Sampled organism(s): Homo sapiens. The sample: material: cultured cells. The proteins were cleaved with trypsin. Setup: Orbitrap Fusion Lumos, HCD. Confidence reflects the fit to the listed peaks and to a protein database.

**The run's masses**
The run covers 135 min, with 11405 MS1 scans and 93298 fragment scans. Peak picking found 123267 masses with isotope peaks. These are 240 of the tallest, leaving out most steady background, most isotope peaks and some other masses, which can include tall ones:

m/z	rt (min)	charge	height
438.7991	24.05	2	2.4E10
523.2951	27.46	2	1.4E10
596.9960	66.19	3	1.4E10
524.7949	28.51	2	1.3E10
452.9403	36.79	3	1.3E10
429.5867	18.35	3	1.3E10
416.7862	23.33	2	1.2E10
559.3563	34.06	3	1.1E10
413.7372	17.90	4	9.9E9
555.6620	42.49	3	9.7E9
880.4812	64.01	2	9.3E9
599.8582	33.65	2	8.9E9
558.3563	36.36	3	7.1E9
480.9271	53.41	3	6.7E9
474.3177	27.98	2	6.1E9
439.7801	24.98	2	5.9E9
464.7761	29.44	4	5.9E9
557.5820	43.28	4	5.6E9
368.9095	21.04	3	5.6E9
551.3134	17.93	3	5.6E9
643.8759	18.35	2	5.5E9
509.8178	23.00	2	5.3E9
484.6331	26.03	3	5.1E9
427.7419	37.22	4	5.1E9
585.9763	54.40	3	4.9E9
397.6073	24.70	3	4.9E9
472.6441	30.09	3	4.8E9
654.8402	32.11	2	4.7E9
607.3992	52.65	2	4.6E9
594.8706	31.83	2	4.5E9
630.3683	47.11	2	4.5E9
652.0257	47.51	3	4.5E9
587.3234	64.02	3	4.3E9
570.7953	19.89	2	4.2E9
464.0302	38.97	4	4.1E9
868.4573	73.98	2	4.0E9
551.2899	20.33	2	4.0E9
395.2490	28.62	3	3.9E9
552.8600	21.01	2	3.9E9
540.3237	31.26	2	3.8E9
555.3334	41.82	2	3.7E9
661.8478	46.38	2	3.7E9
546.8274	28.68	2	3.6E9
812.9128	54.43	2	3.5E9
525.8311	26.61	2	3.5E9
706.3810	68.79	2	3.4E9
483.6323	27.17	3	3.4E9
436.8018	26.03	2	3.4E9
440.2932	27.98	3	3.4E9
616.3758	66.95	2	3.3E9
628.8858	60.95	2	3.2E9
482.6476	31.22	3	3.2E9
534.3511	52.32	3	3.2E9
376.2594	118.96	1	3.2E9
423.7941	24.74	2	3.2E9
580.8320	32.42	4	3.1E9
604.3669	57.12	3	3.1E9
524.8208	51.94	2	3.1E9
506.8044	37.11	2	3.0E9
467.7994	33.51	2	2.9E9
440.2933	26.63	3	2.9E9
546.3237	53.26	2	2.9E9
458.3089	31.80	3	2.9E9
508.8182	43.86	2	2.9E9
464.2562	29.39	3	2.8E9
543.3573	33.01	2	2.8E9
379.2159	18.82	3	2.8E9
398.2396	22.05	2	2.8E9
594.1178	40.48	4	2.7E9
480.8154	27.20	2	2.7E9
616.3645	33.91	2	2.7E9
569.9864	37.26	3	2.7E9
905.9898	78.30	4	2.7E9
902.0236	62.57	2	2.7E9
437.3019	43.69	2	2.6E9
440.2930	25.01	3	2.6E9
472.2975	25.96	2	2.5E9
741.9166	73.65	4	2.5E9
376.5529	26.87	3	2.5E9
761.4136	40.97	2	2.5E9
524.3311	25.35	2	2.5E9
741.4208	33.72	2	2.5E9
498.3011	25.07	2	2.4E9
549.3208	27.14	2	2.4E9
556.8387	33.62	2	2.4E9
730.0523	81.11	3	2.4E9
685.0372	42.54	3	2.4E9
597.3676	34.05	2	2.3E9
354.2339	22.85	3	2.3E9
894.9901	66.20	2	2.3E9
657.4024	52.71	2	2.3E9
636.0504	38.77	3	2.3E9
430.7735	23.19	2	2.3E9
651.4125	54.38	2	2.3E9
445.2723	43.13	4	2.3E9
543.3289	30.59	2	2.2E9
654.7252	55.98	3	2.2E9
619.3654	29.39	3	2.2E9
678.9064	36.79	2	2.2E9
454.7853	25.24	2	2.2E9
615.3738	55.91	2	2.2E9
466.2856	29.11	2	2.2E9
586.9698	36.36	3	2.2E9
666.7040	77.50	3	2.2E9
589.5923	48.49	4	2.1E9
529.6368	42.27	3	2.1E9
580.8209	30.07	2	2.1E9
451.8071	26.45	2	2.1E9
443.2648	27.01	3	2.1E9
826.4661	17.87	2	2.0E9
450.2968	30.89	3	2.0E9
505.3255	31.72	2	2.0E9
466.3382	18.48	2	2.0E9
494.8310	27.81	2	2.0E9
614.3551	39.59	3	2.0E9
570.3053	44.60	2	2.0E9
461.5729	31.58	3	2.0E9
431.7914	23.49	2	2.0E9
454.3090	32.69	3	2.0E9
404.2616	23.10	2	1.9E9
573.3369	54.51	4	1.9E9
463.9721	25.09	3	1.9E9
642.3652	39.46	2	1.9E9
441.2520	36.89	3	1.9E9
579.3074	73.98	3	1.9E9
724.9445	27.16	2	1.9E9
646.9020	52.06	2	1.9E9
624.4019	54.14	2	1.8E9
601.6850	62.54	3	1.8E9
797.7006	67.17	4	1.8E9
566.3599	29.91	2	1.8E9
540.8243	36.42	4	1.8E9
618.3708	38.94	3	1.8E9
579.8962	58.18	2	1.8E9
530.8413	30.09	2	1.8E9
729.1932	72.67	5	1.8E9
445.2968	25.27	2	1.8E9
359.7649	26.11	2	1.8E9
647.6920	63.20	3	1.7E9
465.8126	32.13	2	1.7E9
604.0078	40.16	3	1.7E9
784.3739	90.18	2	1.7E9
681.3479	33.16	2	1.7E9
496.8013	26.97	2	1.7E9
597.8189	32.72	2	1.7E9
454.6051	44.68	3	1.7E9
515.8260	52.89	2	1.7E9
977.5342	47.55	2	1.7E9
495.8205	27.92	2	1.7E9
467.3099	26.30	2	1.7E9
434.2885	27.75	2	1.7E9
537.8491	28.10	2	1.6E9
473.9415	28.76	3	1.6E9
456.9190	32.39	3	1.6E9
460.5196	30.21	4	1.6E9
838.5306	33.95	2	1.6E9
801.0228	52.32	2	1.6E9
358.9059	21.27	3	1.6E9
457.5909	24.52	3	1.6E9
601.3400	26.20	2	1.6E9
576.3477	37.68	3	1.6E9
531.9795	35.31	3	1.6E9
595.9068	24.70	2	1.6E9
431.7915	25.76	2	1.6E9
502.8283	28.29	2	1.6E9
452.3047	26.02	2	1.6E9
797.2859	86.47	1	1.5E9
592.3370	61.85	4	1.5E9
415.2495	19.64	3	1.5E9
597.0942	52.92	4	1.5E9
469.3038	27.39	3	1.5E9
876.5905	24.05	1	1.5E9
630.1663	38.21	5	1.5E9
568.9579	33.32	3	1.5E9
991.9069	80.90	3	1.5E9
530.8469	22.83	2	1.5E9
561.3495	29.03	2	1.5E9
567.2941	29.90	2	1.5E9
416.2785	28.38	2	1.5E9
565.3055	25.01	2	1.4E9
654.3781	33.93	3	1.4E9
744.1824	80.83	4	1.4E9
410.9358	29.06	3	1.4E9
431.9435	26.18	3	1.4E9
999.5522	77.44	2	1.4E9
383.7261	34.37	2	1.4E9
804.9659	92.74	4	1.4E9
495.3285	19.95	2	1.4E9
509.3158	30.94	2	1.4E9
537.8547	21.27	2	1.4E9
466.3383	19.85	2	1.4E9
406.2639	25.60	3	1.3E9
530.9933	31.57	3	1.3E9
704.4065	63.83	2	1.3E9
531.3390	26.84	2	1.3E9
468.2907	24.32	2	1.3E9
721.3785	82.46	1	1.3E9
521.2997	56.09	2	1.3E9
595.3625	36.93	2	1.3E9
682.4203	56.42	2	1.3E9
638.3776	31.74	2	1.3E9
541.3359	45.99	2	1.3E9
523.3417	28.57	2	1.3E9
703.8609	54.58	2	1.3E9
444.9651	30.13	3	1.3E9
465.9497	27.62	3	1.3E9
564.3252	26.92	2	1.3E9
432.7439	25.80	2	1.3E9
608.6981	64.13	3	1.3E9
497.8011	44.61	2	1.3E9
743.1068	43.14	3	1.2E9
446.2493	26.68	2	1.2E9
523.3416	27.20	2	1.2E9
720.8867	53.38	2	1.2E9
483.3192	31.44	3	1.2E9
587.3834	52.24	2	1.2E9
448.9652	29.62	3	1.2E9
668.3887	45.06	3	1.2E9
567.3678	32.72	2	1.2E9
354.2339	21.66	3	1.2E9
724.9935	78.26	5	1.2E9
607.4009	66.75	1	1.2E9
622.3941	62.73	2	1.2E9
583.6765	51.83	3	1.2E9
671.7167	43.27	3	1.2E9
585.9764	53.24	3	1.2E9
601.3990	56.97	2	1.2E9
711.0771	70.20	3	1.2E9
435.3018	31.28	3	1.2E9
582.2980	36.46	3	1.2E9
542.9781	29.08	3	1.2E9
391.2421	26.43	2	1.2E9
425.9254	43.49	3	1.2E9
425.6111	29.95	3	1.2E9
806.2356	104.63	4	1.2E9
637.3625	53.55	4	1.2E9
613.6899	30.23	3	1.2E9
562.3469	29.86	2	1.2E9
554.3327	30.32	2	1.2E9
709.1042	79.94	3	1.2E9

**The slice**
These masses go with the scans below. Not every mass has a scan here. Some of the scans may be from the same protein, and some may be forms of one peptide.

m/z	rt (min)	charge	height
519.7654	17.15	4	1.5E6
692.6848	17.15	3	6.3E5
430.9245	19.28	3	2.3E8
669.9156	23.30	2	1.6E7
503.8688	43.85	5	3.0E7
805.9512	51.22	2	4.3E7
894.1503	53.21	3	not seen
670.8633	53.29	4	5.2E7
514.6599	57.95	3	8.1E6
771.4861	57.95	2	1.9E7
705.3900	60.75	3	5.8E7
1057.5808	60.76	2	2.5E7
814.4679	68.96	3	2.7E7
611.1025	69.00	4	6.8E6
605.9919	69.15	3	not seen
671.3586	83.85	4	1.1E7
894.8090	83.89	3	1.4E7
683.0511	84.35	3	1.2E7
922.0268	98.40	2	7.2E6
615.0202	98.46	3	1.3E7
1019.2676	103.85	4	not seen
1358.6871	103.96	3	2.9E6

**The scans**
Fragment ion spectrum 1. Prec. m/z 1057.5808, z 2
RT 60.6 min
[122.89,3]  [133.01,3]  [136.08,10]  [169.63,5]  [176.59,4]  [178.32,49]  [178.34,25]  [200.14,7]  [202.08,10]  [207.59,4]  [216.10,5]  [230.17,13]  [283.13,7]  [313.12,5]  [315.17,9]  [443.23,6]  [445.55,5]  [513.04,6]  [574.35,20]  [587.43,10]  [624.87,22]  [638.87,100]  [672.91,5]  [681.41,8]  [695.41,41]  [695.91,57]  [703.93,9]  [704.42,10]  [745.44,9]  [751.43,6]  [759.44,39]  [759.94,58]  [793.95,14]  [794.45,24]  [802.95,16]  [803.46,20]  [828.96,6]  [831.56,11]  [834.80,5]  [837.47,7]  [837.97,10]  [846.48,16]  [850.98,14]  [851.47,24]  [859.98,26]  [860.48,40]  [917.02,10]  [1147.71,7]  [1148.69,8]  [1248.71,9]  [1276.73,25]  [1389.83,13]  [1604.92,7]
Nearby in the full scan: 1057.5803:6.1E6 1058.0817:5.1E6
Suggested sequence: [TMT6plex]-K[TMT6plex]LMTTNEIQSNIYT (0.99)
Identified fragments: imm. Y = 136.08; internal-SN = 202.08; internal-TN = 216.10; tag ion = 230.17; y2 = 283.13; internal-SNI = 315.17; internal-IQSN = 443.23; b1 = 587.43; b7++ = 638.87; b8++ = 695.41; b8++ iso1 = 695.91; b9++ = 759.44; b9++ iso1 = 759.94; b10-H2O++ = 793.95; b10-NH3++ = 794.45; b10++ = 802.95; b10++ iso1 = 803.46; b3 = 831.56; b11-H2O++ = 850.98; b11-NH3++ = 851.47; b11++ = 859.98; b11++ iso1 = 860.48; b6 = 1147.71; b7 = 1276.73; b8 = 1389.83; b10 = 1604.92

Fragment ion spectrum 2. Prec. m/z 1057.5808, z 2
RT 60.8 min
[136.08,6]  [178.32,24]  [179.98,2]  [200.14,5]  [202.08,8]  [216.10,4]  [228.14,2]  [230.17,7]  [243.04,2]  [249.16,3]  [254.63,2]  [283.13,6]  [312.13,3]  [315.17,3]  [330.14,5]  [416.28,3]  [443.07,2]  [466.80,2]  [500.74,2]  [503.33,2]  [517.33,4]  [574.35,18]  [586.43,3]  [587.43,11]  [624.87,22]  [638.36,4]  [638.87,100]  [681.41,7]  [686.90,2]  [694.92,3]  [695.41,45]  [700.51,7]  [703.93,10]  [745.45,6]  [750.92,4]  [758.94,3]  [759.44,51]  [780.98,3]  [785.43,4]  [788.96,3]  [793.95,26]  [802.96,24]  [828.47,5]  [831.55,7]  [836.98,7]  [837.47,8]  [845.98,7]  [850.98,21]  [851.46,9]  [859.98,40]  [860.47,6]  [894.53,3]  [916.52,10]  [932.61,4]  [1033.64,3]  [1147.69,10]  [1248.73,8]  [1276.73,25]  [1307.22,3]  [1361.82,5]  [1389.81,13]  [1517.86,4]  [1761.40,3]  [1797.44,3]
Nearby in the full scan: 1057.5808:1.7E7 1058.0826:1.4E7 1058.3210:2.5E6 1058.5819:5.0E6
Same precursor as scan 1 and at about the same time. Shared peaks include scan 1's b7, b7++, b8, b8++, b9++, b10++, b11++ and y2.
Suggested sequence: [TMT6plex]-K[TMT6plex]LMTTNEIQSNIYT (0.99)
Identified fragments: imm. Y = 136.08; internal-SN = 202.08; internal-TN = 216.10; tag ion = 230.17; y2 = 283.13; internal-QSN-H2O = 312.13; internal-SNI = 315.17; internal-QSN = 330.14; b1 = 587.43; b7++ = 638.87; b8-NH3++ = 686.90; b8++ = 695.41; b2 = 700.51; b9-NH3++ = 750.92; b9++ = 759.44; b10-H2O++ = 793.95; b10++ = 802.96; b3 = 831.55; b11-H2O++ = 850.98; b11-NH3++ = 851.46; b11++ = 859.98; b12++ = 916.52; b5 = 1033.64; b6 = 1147.69; a7 = 1248.73; b7 = 1276.73; a8 = 1361.82; b8 = 1389.81

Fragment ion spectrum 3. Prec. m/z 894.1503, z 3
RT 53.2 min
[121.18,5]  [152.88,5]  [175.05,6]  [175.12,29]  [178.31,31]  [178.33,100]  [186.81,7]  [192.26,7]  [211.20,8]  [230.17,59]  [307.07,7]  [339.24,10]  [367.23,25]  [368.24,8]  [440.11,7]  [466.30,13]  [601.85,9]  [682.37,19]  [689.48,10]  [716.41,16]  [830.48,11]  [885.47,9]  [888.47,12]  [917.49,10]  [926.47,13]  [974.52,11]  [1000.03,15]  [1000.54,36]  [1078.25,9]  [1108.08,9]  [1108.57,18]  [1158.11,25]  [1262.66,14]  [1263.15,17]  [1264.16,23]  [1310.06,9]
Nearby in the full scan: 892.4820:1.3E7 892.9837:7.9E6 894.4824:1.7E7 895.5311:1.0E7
Suggested sequence: [TMT6plex]-HVTDYK[TMT6plex]TSESTGSLPSPFLR (0.90)
Identified fragments: y1 = 175.12; tag ion = 230.17; a1 = 339.24; b1 = 367.23; b2 = 466.30; b6++ = 601.85; b4 = 682.37; y6 = 716.41; precursor-NH3+++ = 888.47; b13-H2O++ = 917.49; b13++ = 926.47; b14-NH3++ = 974.52; y16++ = 1000.03; y18++ = 1108.08; y18++ iso1 = 1108.57

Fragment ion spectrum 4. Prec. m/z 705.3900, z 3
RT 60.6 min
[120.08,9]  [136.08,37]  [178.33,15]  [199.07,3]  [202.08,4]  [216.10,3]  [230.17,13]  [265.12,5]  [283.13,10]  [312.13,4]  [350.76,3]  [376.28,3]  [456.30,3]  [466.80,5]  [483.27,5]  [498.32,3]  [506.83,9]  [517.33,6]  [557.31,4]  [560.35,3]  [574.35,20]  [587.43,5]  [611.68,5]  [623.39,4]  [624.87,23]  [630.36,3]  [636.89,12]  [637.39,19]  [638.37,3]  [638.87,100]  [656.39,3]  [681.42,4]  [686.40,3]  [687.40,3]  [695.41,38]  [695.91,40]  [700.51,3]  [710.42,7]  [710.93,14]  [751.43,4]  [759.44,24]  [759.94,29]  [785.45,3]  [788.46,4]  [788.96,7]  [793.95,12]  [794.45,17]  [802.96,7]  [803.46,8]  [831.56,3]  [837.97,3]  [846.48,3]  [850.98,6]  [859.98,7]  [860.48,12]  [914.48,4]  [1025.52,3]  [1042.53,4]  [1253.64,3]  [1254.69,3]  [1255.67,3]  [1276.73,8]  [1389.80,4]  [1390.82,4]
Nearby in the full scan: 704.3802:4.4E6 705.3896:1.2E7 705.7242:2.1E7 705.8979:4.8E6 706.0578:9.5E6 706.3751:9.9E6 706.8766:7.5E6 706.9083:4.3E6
Same neutral mass as scan 1, at another charge and at about the same time. Recurring here: scan 1's b3, b7, b7++, b8++, b9++, b10++, b11++ and y2.
Suggested sequence: [TMT6plex]-K[TMT6plex]LMTTNEIQSNIYT (0.99)
Identified fragments: imm. Y = 136.08; internal-SN = 202.08; internal-TN = 216.10; tag ion = 230.17; y2-H2O = 265.12; y2 = 283.13; b2++ = 350.76; b4++ = 466.80; b5++ = 517.33; b6++ = 574.35; b1 = 587.43; b7-NH3++ = 630.36; b7++ = 638.87; b8-H2O++ = 686.40; b8++ = 695.41; b8++ iso1 = 695.91; b2 = 700.51; b9++ = 759.44; b9++ iso1 = 759.94; b10-H2O++ = 793.95; b10-NH3++ = 794.45; b10++ = 802.96; b10++ iso1 = 803.46; b3 = 831.56; b11-H2O++ = 850.98; b11++ = 859.98; b11++ iso1 = 860.48; b7 = 1276.73

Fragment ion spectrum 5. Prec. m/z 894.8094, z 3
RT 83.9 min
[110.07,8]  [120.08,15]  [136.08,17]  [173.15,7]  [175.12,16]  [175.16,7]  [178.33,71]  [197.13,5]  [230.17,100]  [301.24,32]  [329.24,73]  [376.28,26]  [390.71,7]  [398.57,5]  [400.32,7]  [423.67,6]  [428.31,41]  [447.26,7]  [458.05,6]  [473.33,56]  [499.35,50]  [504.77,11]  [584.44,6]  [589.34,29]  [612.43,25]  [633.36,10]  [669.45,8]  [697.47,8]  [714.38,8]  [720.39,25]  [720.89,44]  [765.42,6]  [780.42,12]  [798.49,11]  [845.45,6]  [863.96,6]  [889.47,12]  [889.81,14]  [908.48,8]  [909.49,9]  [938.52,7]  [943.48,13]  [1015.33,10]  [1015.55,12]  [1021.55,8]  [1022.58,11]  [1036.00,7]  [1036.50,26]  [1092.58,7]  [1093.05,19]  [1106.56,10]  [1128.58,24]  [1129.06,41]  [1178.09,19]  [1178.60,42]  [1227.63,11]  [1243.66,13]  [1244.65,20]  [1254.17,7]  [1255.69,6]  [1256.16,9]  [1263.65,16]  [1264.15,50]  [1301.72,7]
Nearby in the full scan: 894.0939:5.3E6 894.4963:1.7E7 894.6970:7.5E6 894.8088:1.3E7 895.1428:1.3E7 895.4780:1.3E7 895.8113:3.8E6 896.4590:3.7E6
Suggested sequence: [TMT6plex]-VVAIGEC[Carbamidomethyl]GLDFDRLQFC[Carbamidomethyl]PK[TMT6plex] (0.99)
Identified fragments: imm. F = 120.08; tag ion = 230.17; a1 = 301.24; b1 = 329.24; y1 = 376.28; y4++ = 390.71; a2 = 400.32; b2 = 428.31; y2 = 473.33; b3 = 499.35; y7++ = 589.34; b4 = 612.43; y3 = 633.36; b5 = 669.45; y9++ = 720.39; y4 = 780.42; b6 = 798.49; y5 = 908.48; y5 iso1 = 909.49; b15-NH3++ = 943.48; b8 = 1015.55; y15++ = 1036.00; b10 = 1243.66

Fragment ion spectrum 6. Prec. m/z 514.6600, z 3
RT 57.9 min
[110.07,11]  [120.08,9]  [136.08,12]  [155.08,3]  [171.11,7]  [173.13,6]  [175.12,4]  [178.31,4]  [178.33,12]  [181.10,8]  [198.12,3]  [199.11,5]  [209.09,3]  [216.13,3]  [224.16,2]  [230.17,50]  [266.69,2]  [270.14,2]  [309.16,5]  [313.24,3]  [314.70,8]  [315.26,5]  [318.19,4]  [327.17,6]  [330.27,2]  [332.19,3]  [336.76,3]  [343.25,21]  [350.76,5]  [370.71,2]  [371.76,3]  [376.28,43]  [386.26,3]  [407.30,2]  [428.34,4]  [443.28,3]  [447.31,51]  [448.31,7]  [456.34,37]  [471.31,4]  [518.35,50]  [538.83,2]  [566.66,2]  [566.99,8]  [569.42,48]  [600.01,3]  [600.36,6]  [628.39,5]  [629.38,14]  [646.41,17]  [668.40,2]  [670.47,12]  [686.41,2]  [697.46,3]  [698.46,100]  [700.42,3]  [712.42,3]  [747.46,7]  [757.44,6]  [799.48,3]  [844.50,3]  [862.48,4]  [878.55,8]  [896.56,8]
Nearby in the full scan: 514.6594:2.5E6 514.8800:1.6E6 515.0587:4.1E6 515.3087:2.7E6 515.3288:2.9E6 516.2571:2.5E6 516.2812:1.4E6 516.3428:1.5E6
Suggested sequence: [TMT6plex]-LILEPTQAAK[TMT6plex] (0.99)
Identified fragments: internal-PT-CO = 171.11; internal-PT-H2O = 181.10; internal-PT = 199.11; y2++ = 224.16; tag ion = 230.17; internal-PTQ-H2O = 309.16; a1 = 315.26; internal-PTQ = 327.17; b1 = 343.25; y1 = 376.28; a2 = 428.34; y2 = 447.31; b2 = 456.34; y3 = 518.35; b3 = 569.42; y9++ = 600.36; y4-H2O = 628.39; y4-NH3 = 629.38; y4 = 646.41; a4 = 670.47; b4 = 698.46; y5 = 747.46; b6-H2O = 878.55; b6 = 896.56

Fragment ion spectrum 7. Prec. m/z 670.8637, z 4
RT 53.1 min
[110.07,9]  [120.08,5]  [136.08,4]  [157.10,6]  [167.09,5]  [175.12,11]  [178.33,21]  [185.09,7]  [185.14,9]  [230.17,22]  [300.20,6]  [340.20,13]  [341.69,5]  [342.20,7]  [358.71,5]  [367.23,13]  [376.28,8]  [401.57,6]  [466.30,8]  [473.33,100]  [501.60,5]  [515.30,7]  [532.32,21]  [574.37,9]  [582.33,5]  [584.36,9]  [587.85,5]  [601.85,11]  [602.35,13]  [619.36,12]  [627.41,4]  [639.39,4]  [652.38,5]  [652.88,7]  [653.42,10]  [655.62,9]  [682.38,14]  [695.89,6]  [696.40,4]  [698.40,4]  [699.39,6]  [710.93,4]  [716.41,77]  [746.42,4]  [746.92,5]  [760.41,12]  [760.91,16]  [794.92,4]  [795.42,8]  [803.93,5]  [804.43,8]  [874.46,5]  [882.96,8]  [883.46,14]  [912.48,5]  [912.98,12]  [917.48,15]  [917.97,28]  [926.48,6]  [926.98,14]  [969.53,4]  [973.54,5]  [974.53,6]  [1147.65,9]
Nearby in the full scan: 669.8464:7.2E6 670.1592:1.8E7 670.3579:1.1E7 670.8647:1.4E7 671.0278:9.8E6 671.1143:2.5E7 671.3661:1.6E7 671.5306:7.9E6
Same neutral mass as scan 3, at another charge and at about the same time. The peaks in common include that scan's b1, b2, b4, b6++, b13++, y1 and y6.
Suggested sequence: [TMT6plex]-HVTDYK[TMT6plex]TSESTGSLPSPFLR (0.99)
Identified fragments: imm. H = 110.07; imm. F = 120.08; imm. Y = 136.08; internal-PS-CO = 157.10; y1 = 175.12; internal-PS = 185.09; tag ion = 230.17; b4++ = 341.69; y6++ = 358.71; b1 = 367.23; b6+++ = 401.57; b2 = 466.30; y4-NH3 = 515.30; y4 = 532.32; b6++ = 601.85; b6++ iso1 = 602.35; y5 = 619.36; b7++ = 652.38; b4 = 682.38; b8++ = 695.89; y6-H2O = 698.40; y6-NH3 = 699.39; y6 = 716.41; b9++ = 760.41; b9++ iso1 = 760.91; b10-H2O++ = 794.92; b10-NH3++ = 795.42; b10++ = 803.93; b10++ iso1 = 804.43; b12++ = 882.96; b12++ iso1 = 883.46; b13-H2O++ = 917.48; b13-NH3++ = 917.97; b13++ = 926.48; y9 = 973.54

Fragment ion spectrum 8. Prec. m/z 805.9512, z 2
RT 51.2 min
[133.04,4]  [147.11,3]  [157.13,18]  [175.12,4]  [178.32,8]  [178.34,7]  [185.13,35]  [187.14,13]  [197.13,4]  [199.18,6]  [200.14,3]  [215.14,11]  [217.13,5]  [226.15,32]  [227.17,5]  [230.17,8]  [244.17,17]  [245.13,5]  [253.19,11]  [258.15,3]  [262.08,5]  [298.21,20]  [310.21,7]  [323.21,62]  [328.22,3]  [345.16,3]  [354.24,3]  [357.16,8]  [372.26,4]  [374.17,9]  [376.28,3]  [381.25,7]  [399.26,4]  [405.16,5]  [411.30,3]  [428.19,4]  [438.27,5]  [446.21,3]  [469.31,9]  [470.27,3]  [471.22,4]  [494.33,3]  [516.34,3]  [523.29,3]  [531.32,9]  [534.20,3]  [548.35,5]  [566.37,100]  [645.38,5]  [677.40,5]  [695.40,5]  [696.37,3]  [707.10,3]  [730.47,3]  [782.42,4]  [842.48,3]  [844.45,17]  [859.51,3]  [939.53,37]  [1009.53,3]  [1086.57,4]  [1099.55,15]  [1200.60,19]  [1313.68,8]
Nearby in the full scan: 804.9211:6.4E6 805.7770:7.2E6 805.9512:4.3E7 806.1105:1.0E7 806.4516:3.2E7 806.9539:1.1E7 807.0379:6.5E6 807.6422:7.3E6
Suggested sequence: unknown

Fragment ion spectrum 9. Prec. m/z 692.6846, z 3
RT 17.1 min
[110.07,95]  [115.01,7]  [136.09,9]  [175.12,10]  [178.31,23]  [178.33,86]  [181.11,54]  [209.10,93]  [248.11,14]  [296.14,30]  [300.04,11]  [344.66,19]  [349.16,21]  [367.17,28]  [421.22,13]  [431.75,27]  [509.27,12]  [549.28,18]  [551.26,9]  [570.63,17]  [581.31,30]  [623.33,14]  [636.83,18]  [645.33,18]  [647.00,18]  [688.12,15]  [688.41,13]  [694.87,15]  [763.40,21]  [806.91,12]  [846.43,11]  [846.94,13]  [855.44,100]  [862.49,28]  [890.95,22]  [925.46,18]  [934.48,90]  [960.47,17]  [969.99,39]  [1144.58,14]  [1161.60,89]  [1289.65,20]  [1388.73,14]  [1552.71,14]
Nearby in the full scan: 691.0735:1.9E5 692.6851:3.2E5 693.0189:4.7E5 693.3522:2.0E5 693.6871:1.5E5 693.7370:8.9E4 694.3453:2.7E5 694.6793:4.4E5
Suggested sequence: HASAPSHVQPSDSEK[TMT6plex]NR (0.99)
Identified fragments: imm. H = 110.07; y1 = 175.12; a2 = 181.11; b2 = 209.10; b3 = 296.14; b7++ = 344.66; b4-H2O = 349.16; b4 = 367.17; internal-PSHV = 421.22; y5++ = 431.75; internal-PSHVQ = 549.28; b6 = 551.26; y8++ = 581.31; y9++ = 645.33; y10++ = 694.87; y11++ = 763.40; y12++ = 806.91; y13-H2O++ = 846.43; y13++ = 855.44; y5 = 862.49; y14++ = 890.95; y15-H2O++ = 925.46; y15++ = 934.48; y16++ = 969.99; y8-NH3 = 1144.58; y8 = 1161.60; y9 = 1289.65; y10 = 1388.73

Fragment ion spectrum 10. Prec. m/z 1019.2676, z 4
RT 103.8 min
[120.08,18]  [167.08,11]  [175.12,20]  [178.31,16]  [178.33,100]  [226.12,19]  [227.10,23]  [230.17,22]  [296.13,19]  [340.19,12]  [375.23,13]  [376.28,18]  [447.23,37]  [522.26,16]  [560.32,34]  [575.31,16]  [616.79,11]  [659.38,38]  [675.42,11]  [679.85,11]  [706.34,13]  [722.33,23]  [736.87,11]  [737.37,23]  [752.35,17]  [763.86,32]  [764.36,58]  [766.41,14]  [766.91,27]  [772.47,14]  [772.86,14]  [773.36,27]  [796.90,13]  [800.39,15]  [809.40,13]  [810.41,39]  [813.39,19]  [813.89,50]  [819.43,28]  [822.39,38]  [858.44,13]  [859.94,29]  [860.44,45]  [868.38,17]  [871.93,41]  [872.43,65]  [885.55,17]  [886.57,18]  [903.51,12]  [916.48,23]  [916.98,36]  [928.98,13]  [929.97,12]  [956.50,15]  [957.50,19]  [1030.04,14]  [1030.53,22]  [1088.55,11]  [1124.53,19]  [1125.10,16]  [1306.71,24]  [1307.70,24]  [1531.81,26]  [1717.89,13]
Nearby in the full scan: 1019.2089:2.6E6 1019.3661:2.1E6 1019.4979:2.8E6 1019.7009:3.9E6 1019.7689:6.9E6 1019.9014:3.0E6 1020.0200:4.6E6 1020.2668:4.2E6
Suggested sequence: [TMT6plex]-VMDMLHSMGPDTVVITSSDLPSPQGSNYLIVLGSQR (0.90)
Identified fragments: y1 = 175.12; tag ion = 230.17; y4 = 447.23; b7++ = 522.26; y5 = 560.32; b3 = 575.31; y6 = 659.38; b4 = 706.34; b11++ = 722.33; b12-H2O++ = 763.86; b12-H2O++ iso1 = 764.36; y14++ = 766.41; y7 = 772.47; b12++ = 772.86; b13-H2O++ = 813.39; b5 = 819.43; b13++ = 822.39; b14++ = 871.93; b14++ iso1 = 872.43; y8 = 885.55; b6 = 956.50; y12 = 1306.71; y25-NH3++ = 1307.70; y14 = 1531.81

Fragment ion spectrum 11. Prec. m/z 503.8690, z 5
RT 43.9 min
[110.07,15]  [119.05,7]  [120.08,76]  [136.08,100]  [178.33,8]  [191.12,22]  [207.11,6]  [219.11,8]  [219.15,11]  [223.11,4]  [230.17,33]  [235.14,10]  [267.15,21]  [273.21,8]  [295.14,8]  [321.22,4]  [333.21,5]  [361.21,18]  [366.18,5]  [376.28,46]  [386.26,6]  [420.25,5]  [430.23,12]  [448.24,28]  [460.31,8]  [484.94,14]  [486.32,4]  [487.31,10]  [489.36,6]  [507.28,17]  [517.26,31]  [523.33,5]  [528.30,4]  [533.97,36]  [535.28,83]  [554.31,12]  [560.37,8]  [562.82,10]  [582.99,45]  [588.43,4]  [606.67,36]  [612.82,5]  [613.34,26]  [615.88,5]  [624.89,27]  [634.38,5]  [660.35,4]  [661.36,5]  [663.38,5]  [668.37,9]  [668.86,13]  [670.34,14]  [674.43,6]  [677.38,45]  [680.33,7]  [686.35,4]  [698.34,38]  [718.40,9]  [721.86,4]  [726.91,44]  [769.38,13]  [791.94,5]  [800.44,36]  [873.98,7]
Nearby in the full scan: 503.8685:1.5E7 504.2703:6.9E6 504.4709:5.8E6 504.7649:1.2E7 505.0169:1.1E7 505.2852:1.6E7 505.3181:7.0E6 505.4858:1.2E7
Suggested sequence: unidentified

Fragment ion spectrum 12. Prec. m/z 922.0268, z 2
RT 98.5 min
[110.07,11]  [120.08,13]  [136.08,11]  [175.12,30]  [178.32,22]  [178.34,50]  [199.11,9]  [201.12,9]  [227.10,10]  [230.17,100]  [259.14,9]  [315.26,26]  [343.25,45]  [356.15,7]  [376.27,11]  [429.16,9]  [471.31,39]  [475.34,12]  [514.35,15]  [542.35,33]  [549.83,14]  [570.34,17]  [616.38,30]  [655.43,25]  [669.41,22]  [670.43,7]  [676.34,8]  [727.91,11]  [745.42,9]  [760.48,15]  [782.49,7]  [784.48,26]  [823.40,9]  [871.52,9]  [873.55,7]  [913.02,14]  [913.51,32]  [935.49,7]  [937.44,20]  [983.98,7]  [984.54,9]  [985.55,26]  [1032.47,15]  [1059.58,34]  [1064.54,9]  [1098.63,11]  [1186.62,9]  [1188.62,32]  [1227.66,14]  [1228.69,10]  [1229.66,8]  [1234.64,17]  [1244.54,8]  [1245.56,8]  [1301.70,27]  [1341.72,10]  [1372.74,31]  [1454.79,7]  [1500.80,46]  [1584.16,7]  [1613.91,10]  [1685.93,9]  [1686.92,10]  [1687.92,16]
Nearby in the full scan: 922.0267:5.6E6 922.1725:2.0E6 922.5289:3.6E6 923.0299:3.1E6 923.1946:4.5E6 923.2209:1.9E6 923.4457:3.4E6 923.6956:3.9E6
Suggested sequence: [TMT6plex]-IQALESNLENLLTR (0.99)
Identified fragments: y1 = 175.12; tag ion = 230.17; y2-NH3 = 259.14; a1 = 315.26; b1 = 343.25; b2 = 471.31; a3 = 514.35; b3 = 542.35; y5 = 616.38; b4 = 655.43; y6 = 745.42; b5 = 784.48; b6 = 871.52; precursor-H2O++ = 913.02; precursor-NH3++ = 913.51; b7 = 985.55; y9 = 1059.58; b8 = 1098.63; y10 = 1188.62; y11 = 1301.70; b10 = 1341.72; y12 = 1372.74; b11 = 1454.79; y13 = 1500.80

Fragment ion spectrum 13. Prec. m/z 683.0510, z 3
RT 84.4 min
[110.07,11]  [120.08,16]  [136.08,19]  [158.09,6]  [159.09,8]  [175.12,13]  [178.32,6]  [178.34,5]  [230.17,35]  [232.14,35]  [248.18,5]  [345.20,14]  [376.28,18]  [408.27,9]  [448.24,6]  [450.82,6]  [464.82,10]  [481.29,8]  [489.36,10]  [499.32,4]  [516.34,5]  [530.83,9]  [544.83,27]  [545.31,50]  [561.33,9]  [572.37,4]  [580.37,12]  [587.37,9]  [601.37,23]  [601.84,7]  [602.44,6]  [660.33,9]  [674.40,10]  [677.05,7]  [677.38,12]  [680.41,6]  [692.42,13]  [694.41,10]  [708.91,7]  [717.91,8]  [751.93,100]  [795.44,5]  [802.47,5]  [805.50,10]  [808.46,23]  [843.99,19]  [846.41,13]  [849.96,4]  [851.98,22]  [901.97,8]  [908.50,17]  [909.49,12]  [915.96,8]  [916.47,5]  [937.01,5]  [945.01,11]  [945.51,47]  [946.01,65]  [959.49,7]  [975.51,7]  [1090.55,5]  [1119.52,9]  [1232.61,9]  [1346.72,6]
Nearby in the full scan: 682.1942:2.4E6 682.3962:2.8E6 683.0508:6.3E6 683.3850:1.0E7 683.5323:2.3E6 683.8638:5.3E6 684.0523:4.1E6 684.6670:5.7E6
Suggested sequence: [TMT6plex]-DLK[TMT6plex]LC[Carbamidomethyl]LWDLAEGR (0.99)
Identified fragments: y1-NH3 = 158.09; imm. W = 159.09; y1 = 175.12; tag ion = 230.17; y2 = 232.14; b1 = 345.20; b3++ = 408.27; b4++ = 464.82; b5++ = 544.83; y5 = 545.31; b6++ = 601.37; y6 = 660.33; precursor-H2O+++ = 677.05; precursor-NH3+++ = 677.38; b7++ = 694.41; b8++ = 751.93; y11++ = 795.44; b9++ = 808.46; b10++ = 843.99; y7 = 846.41; y12++ = 851.98; b11++ = 908.50; y8 = 959.49; y9 = 1119.52; y10 = 1232.61

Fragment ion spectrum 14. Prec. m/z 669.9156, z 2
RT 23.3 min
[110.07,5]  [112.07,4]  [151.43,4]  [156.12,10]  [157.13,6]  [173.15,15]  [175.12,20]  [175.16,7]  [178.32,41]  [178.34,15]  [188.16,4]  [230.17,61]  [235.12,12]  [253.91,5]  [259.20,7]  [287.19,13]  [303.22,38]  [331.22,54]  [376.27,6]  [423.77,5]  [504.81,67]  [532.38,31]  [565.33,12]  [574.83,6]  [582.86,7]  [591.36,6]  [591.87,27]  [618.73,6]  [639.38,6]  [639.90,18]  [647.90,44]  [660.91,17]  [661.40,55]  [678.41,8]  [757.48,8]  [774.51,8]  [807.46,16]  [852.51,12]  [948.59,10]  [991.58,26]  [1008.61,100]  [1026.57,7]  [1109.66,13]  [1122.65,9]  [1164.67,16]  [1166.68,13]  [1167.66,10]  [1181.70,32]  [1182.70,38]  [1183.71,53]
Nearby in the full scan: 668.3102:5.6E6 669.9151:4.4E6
Suggested sequence: [TMT6plex]-TPHLEK[TMT6plex]R (0.95)
Identified fragments: imm. H = 110.07; y1 = 175.12; tag ion = 230.17; internal-PH = 235.12; a1 = 303.22; b1 = 331.22; y6++ = 504.81; y2 = 532.38; b3 = 565.33; b6++ = 582.86; precursor-H2O++ = 660.91; precursor-NH3++ = 661.40; b4 = 678.41; y4-NH3 = 757.48; y4 = 774.51; b5 = 807.46; y6-NH3 = 991.58; y6 = 1008.61

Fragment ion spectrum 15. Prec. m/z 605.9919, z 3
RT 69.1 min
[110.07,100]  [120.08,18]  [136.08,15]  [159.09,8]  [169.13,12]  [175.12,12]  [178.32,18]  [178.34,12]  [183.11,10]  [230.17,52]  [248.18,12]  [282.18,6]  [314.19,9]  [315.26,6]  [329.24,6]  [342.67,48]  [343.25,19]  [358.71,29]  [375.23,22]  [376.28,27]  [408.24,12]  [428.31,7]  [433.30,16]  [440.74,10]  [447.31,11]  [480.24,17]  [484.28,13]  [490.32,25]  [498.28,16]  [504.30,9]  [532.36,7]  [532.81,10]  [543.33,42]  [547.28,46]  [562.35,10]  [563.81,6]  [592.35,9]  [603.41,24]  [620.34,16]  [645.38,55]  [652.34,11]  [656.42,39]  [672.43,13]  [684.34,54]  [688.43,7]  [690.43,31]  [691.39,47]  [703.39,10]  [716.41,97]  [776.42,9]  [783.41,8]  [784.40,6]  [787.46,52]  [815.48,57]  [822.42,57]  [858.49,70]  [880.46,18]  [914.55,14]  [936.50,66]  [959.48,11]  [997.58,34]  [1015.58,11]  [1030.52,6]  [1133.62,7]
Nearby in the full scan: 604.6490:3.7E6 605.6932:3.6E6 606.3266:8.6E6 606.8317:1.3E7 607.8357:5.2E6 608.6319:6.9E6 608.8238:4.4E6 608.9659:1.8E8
Suggested sequence: [TMT6plex]-LFLSMDPVHGDISR (0.99)
Identified fragments: imm. H = 110.07; imm. F = 120.08; y1 = 175.12; tag ion = 230.17; a1 = 315.26; y6++ = 342.67; b1 = 343.25; y3 = 375.23; y8++ = 440.74; b2 = 490.32; y5 = 547.28; b3 = 603.41; b4-H2O = 672.43; y6 = 684.34; b4 = 690.43; y7 = 783.41; y8 = 880.46; b6 = 936.50

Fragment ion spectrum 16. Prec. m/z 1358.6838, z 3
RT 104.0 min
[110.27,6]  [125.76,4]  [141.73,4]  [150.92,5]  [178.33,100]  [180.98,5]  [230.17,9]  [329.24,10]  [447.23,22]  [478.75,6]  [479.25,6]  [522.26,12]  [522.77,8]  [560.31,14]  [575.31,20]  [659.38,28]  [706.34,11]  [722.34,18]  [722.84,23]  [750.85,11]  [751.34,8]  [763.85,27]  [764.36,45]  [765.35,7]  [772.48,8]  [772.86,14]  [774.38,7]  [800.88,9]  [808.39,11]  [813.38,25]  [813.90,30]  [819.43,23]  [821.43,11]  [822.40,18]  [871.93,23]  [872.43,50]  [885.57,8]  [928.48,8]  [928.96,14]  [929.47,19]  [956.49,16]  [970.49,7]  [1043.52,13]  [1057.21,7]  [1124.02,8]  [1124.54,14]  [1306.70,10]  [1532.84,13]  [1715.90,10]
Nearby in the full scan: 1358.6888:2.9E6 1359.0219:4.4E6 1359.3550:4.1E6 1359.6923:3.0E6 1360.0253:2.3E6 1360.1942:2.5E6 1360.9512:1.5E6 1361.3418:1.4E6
Same neutral mass as scan 10, at another charge and at about the same time. Shared peaks include scan 10's b13++, b14++, y4, y5, y6, y7, y8 and y12.
Suggested sequence: [TMT6plex]-VMDMLHSMGPDTVVITSSDLPSPQGSNYLIVLGSQR (0.99)
Identified fragments: tag ion = 230.17; b1 = 329.24; y4 = 447.23; b6++ = 478.75; b7++ = 522.26; y5 = 560.31; b3 = 575.31; y6 = 659.38; b4 = 706.34; b11++ = 722.34; b11++ iso1 = 722.84; b12-H2O++ = 763.85; b12-H2O++ iso1 = 764.36; y7 = 772.48; b12++ = 772.86; b13-H2O++ = 813.38; b5 = 819.43; b13++ = 822.40; b14++ = 871.93; y8 = 885.57; b15++ = 928.48; b6 = 956.49; b7 = 1043.52; y12 = 1306.70; y16 = 1715.90

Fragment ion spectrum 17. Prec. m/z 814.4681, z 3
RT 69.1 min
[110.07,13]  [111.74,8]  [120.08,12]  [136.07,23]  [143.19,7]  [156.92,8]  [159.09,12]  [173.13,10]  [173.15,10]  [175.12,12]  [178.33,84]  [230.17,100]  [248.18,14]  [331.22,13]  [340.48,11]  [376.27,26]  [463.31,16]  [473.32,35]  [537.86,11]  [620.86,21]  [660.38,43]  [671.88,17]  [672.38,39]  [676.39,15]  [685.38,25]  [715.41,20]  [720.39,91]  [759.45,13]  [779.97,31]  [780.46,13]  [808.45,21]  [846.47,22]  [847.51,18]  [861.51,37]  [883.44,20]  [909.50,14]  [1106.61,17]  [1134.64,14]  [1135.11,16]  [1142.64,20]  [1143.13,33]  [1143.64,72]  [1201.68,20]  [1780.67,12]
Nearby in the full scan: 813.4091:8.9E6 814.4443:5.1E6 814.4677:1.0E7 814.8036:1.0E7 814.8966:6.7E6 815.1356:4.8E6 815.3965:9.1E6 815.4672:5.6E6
Suggested sequence: [TMT6plex]-TSLEVSLLEK[TMT6plex]YPC[Carbamidomethyl]SK[TMT6plex] (0.99)
Identified fragments: imm. Y = 136.07; tag ion = 230.17; b1 = 331.22; y1 = 376.27; y2 = 463.31; y6++ = 620.86; b4 = 660.38; y7++ = 685.38; y4 = 720.39; b5 = 759.45; b10++ = 779.97; b6 = 846.47; b11++ = 861.51; y5 = 883.44; b9 = 1201.68

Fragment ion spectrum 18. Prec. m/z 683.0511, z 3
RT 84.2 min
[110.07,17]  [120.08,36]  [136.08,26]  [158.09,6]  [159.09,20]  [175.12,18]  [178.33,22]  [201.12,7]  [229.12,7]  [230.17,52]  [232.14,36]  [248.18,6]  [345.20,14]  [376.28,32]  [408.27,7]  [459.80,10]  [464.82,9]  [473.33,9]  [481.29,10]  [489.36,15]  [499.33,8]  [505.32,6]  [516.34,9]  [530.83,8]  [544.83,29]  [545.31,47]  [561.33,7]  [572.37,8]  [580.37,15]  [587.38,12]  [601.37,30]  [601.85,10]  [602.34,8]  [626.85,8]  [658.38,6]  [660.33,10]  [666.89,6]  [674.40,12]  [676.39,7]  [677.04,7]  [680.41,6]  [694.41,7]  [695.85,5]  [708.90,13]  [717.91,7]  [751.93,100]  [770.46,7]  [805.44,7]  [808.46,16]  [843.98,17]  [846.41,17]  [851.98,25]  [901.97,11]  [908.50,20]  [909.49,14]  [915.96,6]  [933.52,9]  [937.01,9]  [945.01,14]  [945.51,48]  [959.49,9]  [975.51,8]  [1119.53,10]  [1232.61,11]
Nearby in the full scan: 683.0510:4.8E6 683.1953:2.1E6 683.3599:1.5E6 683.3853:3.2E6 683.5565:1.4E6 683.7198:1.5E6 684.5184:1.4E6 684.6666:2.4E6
Same precursor as scan 13 and at about the same time. Recurring here: scan 13's y2, y5, y6, y7, y8, y9, y10 and y12++.
Suggested sequence: [TMT6plex]-DLK[TMT6plex]LC[Carbamidomethyl]LWDLAEGR (0.99)
Identified fragments: y1-NH3 = 158.09; imm. W = 159.09; y1 = 175.12; internal-DL-CO = 201.12; internal-DL = 229.12; tag ion = 230.17; y2 = 232.14; b1 = 345.20; b3++ = 408.27; b4++ = 464.82; b5++ = 544.83; y5 = 545.31; b6++ = 601.37; y6 = 660.33; precursor-H2O+++ = 677.04; b7++ = 694.41; b8++ = 751.93; b9++ = 808.46; b10++ = 843.98; y7 = 846.41; y12++ = 851.98; b11++ = 908.50; b12++ = 937.01; y8 = 959.49; y9 = 1119.53; y10 = 1232.61

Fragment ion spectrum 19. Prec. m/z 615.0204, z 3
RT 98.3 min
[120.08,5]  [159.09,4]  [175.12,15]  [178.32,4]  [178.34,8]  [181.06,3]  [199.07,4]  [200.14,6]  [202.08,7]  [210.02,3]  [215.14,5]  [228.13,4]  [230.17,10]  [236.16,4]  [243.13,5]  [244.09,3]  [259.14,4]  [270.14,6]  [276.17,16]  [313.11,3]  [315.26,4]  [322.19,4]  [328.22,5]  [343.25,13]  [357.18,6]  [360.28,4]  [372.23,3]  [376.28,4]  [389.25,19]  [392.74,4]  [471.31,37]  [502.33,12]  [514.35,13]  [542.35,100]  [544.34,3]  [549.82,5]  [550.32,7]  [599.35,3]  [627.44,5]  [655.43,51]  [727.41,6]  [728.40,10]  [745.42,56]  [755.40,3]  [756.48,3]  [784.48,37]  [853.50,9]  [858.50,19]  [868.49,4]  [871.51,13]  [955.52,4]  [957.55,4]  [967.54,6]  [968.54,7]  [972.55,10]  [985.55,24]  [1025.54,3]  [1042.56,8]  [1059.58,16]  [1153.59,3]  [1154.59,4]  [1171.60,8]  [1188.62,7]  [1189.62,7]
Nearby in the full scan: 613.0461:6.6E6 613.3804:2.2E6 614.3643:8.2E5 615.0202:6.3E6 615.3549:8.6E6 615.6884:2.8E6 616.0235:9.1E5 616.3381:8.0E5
The same neutral mass as scan 12, at another charge and at about the same time. Recurring here: scan 12's b4, b5, b6, b7, y1, y6, y9 and y10.
Suggested sequence: [TMT6plex]-IQALESNLENLLTR (0.99)
Identified fragments: y1 = 175.12; internal-NL-CO = 200.14; internal-SN = 202.08; internal-LT = 215.14; internal-NL = 228.13; tag ion = 230.17; internal-LE = 243.13; internal-EN = 244.09; y2-NH3 = 259.14; y2 = 276.17; a1 = 315.26; internal-LLT = 328.22; b1 = 343.25; internal-NLE = 357.18; y3-NH3 = 372.23; y3 = 389.25; b2 = 471.31; y4 = 502.33; a3 = 514.35; b3 = 542.35; y5-NH3 = 599.35; a4 = 627.44; b4 = 655.43; y6-H2O = 727.41; y6 = 745.42; a5 = 756.48; b5 = 784.48; b6-H2O = 853.50; y7 = 858.50; b6 = 871.51; y8-NH3 = 955.52; a7 = 957.55; b7-H2O = 967.54; b7-H2O iso1 = 968.54; y8 = 972.55; b7 = 985.55; y9-NH3 = 1042.56; y9 = 1059.58; y10-NH3 = 1171.60; y10 = 1188.62; y10 iso1 = 1189.62

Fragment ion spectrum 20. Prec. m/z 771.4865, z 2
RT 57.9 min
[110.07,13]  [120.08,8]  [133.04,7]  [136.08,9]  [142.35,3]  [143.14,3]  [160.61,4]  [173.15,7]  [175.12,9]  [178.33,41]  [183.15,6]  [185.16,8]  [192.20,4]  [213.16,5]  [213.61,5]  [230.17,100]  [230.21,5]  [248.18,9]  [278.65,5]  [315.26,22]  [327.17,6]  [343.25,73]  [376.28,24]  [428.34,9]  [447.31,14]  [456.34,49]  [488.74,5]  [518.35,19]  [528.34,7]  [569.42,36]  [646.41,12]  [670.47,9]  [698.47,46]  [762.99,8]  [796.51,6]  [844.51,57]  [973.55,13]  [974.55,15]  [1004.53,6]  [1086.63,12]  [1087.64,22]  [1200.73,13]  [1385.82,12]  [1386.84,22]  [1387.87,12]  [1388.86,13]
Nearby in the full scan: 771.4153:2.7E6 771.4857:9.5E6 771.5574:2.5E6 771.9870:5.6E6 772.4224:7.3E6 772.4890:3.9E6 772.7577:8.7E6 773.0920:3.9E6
The same neutral mass as scan 6, in a different charge state and at about the same time. Shared peaks include scan 6's b1, b2, b3, b4, y1, y2, y3 and y4.
Suggested sequence: [TMT6plex]-LILEPTQAAK[TMT6plex] (0.99)
Identified fragments: tag ion = 230.17; a1 = 315.26; internal-PTQ = 327.17; b1 = 343.25; y1 = 376.28; a2 = 428.34; y2 = 447.31; b2 = 456.34; y3 = 518.35; b3 = 569.42; y4 = 646.41; a4 = 670.47; b4 = 698.47; y6 = 844.51; y7 = 973.55; y7 iso1 = 974.55; y8 = 1086.63

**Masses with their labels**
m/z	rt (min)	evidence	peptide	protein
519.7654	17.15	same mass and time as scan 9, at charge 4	HASAPSHVQPSDSEK[TMT6plex]NR	TBC1D4
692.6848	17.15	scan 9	HASAPSHVQPSDSEK[TMT6plex]NR	TBC1D4
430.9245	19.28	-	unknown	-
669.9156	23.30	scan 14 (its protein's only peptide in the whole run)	[TMT6plex]-TPHLEK[TMT6plex]R	ELP1 (rests on one peptide)
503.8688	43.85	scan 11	unknown	-
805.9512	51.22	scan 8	unknown	-
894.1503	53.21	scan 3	[TMT6plex]-HVTDYK[TMT6plex]TSESTGSLPSPFLR	PSMG1
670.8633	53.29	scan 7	[TMT6plex]-HVTDYK[TMT6plex]TSESTGSLPSPFLR	PSMG1
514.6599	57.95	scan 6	[TMT6plex]-LILEPTQAAK[TMT6plex]	MDN1
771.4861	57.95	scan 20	[TMT6plex]-LILEPTQAAK[TMT6plex]	MDN1
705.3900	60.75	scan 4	[TMT6plex]-K[TMT6plex]LMTTNEIQSNIYT	PSMG1
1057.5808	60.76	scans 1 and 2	[TMT6plex]-K[TMT6plex]LMTTNEIQSNIYT	PSMG1
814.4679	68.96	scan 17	[TMT6plex]-TSLEVSLLEK[TMT6plex]YPC[Carbamidomethyl]SK[TMT6plex]	PSMG1
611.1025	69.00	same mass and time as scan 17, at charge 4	[TMT6plex]-TSLEVSLLEK[TMT6plex]YPC[Carbamidomethyl]SK[TMT6plex]	PSMG1
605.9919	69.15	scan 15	[TMT6plex]-LFLSMDPVHGDISR	MDN1
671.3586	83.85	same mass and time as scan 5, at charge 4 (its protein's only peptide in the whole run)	[TMT6plex]-VVAIGEC[Carbamidomethyl]GLDFDRLQFC[Carbamidomethyl]PK[TMT6plex]	TATDN1 (rests on one peptide)
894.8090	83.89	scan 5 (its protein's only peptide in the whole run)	[TMT6plex]-VVAIGEC[Carbamidomethyl]GLDFDRLQFC[Carbamidomethyl]PK[TMT6plex]	TATDN1 (rests on one peptide)
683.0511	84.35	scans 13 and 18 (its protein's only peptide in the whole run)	[TMT6plex]-DLK[TMT6plex]LC[Carbamidomethyl]LWDLAEGR	GNB1L (rests on one peptide)
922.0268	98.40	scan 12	[TMT6plex]-IQALESNLENLLTR	TBC1D4
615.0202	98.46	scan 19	[TMT6plex]-IQALESNLENLLTR	TBC1D4
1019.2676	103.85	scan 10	[TMT6plex]-VMDMLHSMGPDTVVITSSDLPSPQGSNYLIVLGSQR	PDXK
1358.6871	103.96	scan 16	[TMT6plex]-VMDMLHSMGPDTVVITSSDLPSPQGSNYLIVLGSQR	PDXK

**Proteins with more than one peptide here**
- Scans 1, 2, 3, 4, 7 and 17: 3 peptides of Proteasome assembly chaperone 1 (PSMG1, O95456). These scans cover residues 56-70, 171-190 and 275-288 of its 288 residues.
- Scans 6, 15 and 20: 2 peptides of Midasin (MDN1, Q9NU22). These scans cover residues 2288-2301 and 5333-5342 of its 5596 residues.
- Scans 9, 12 and 19: 2 peptides of TBC1 domain family member 4 (TBC1D4, O60343). These scans cover residues 339-355 and 1227-1240 of its 1298 residues.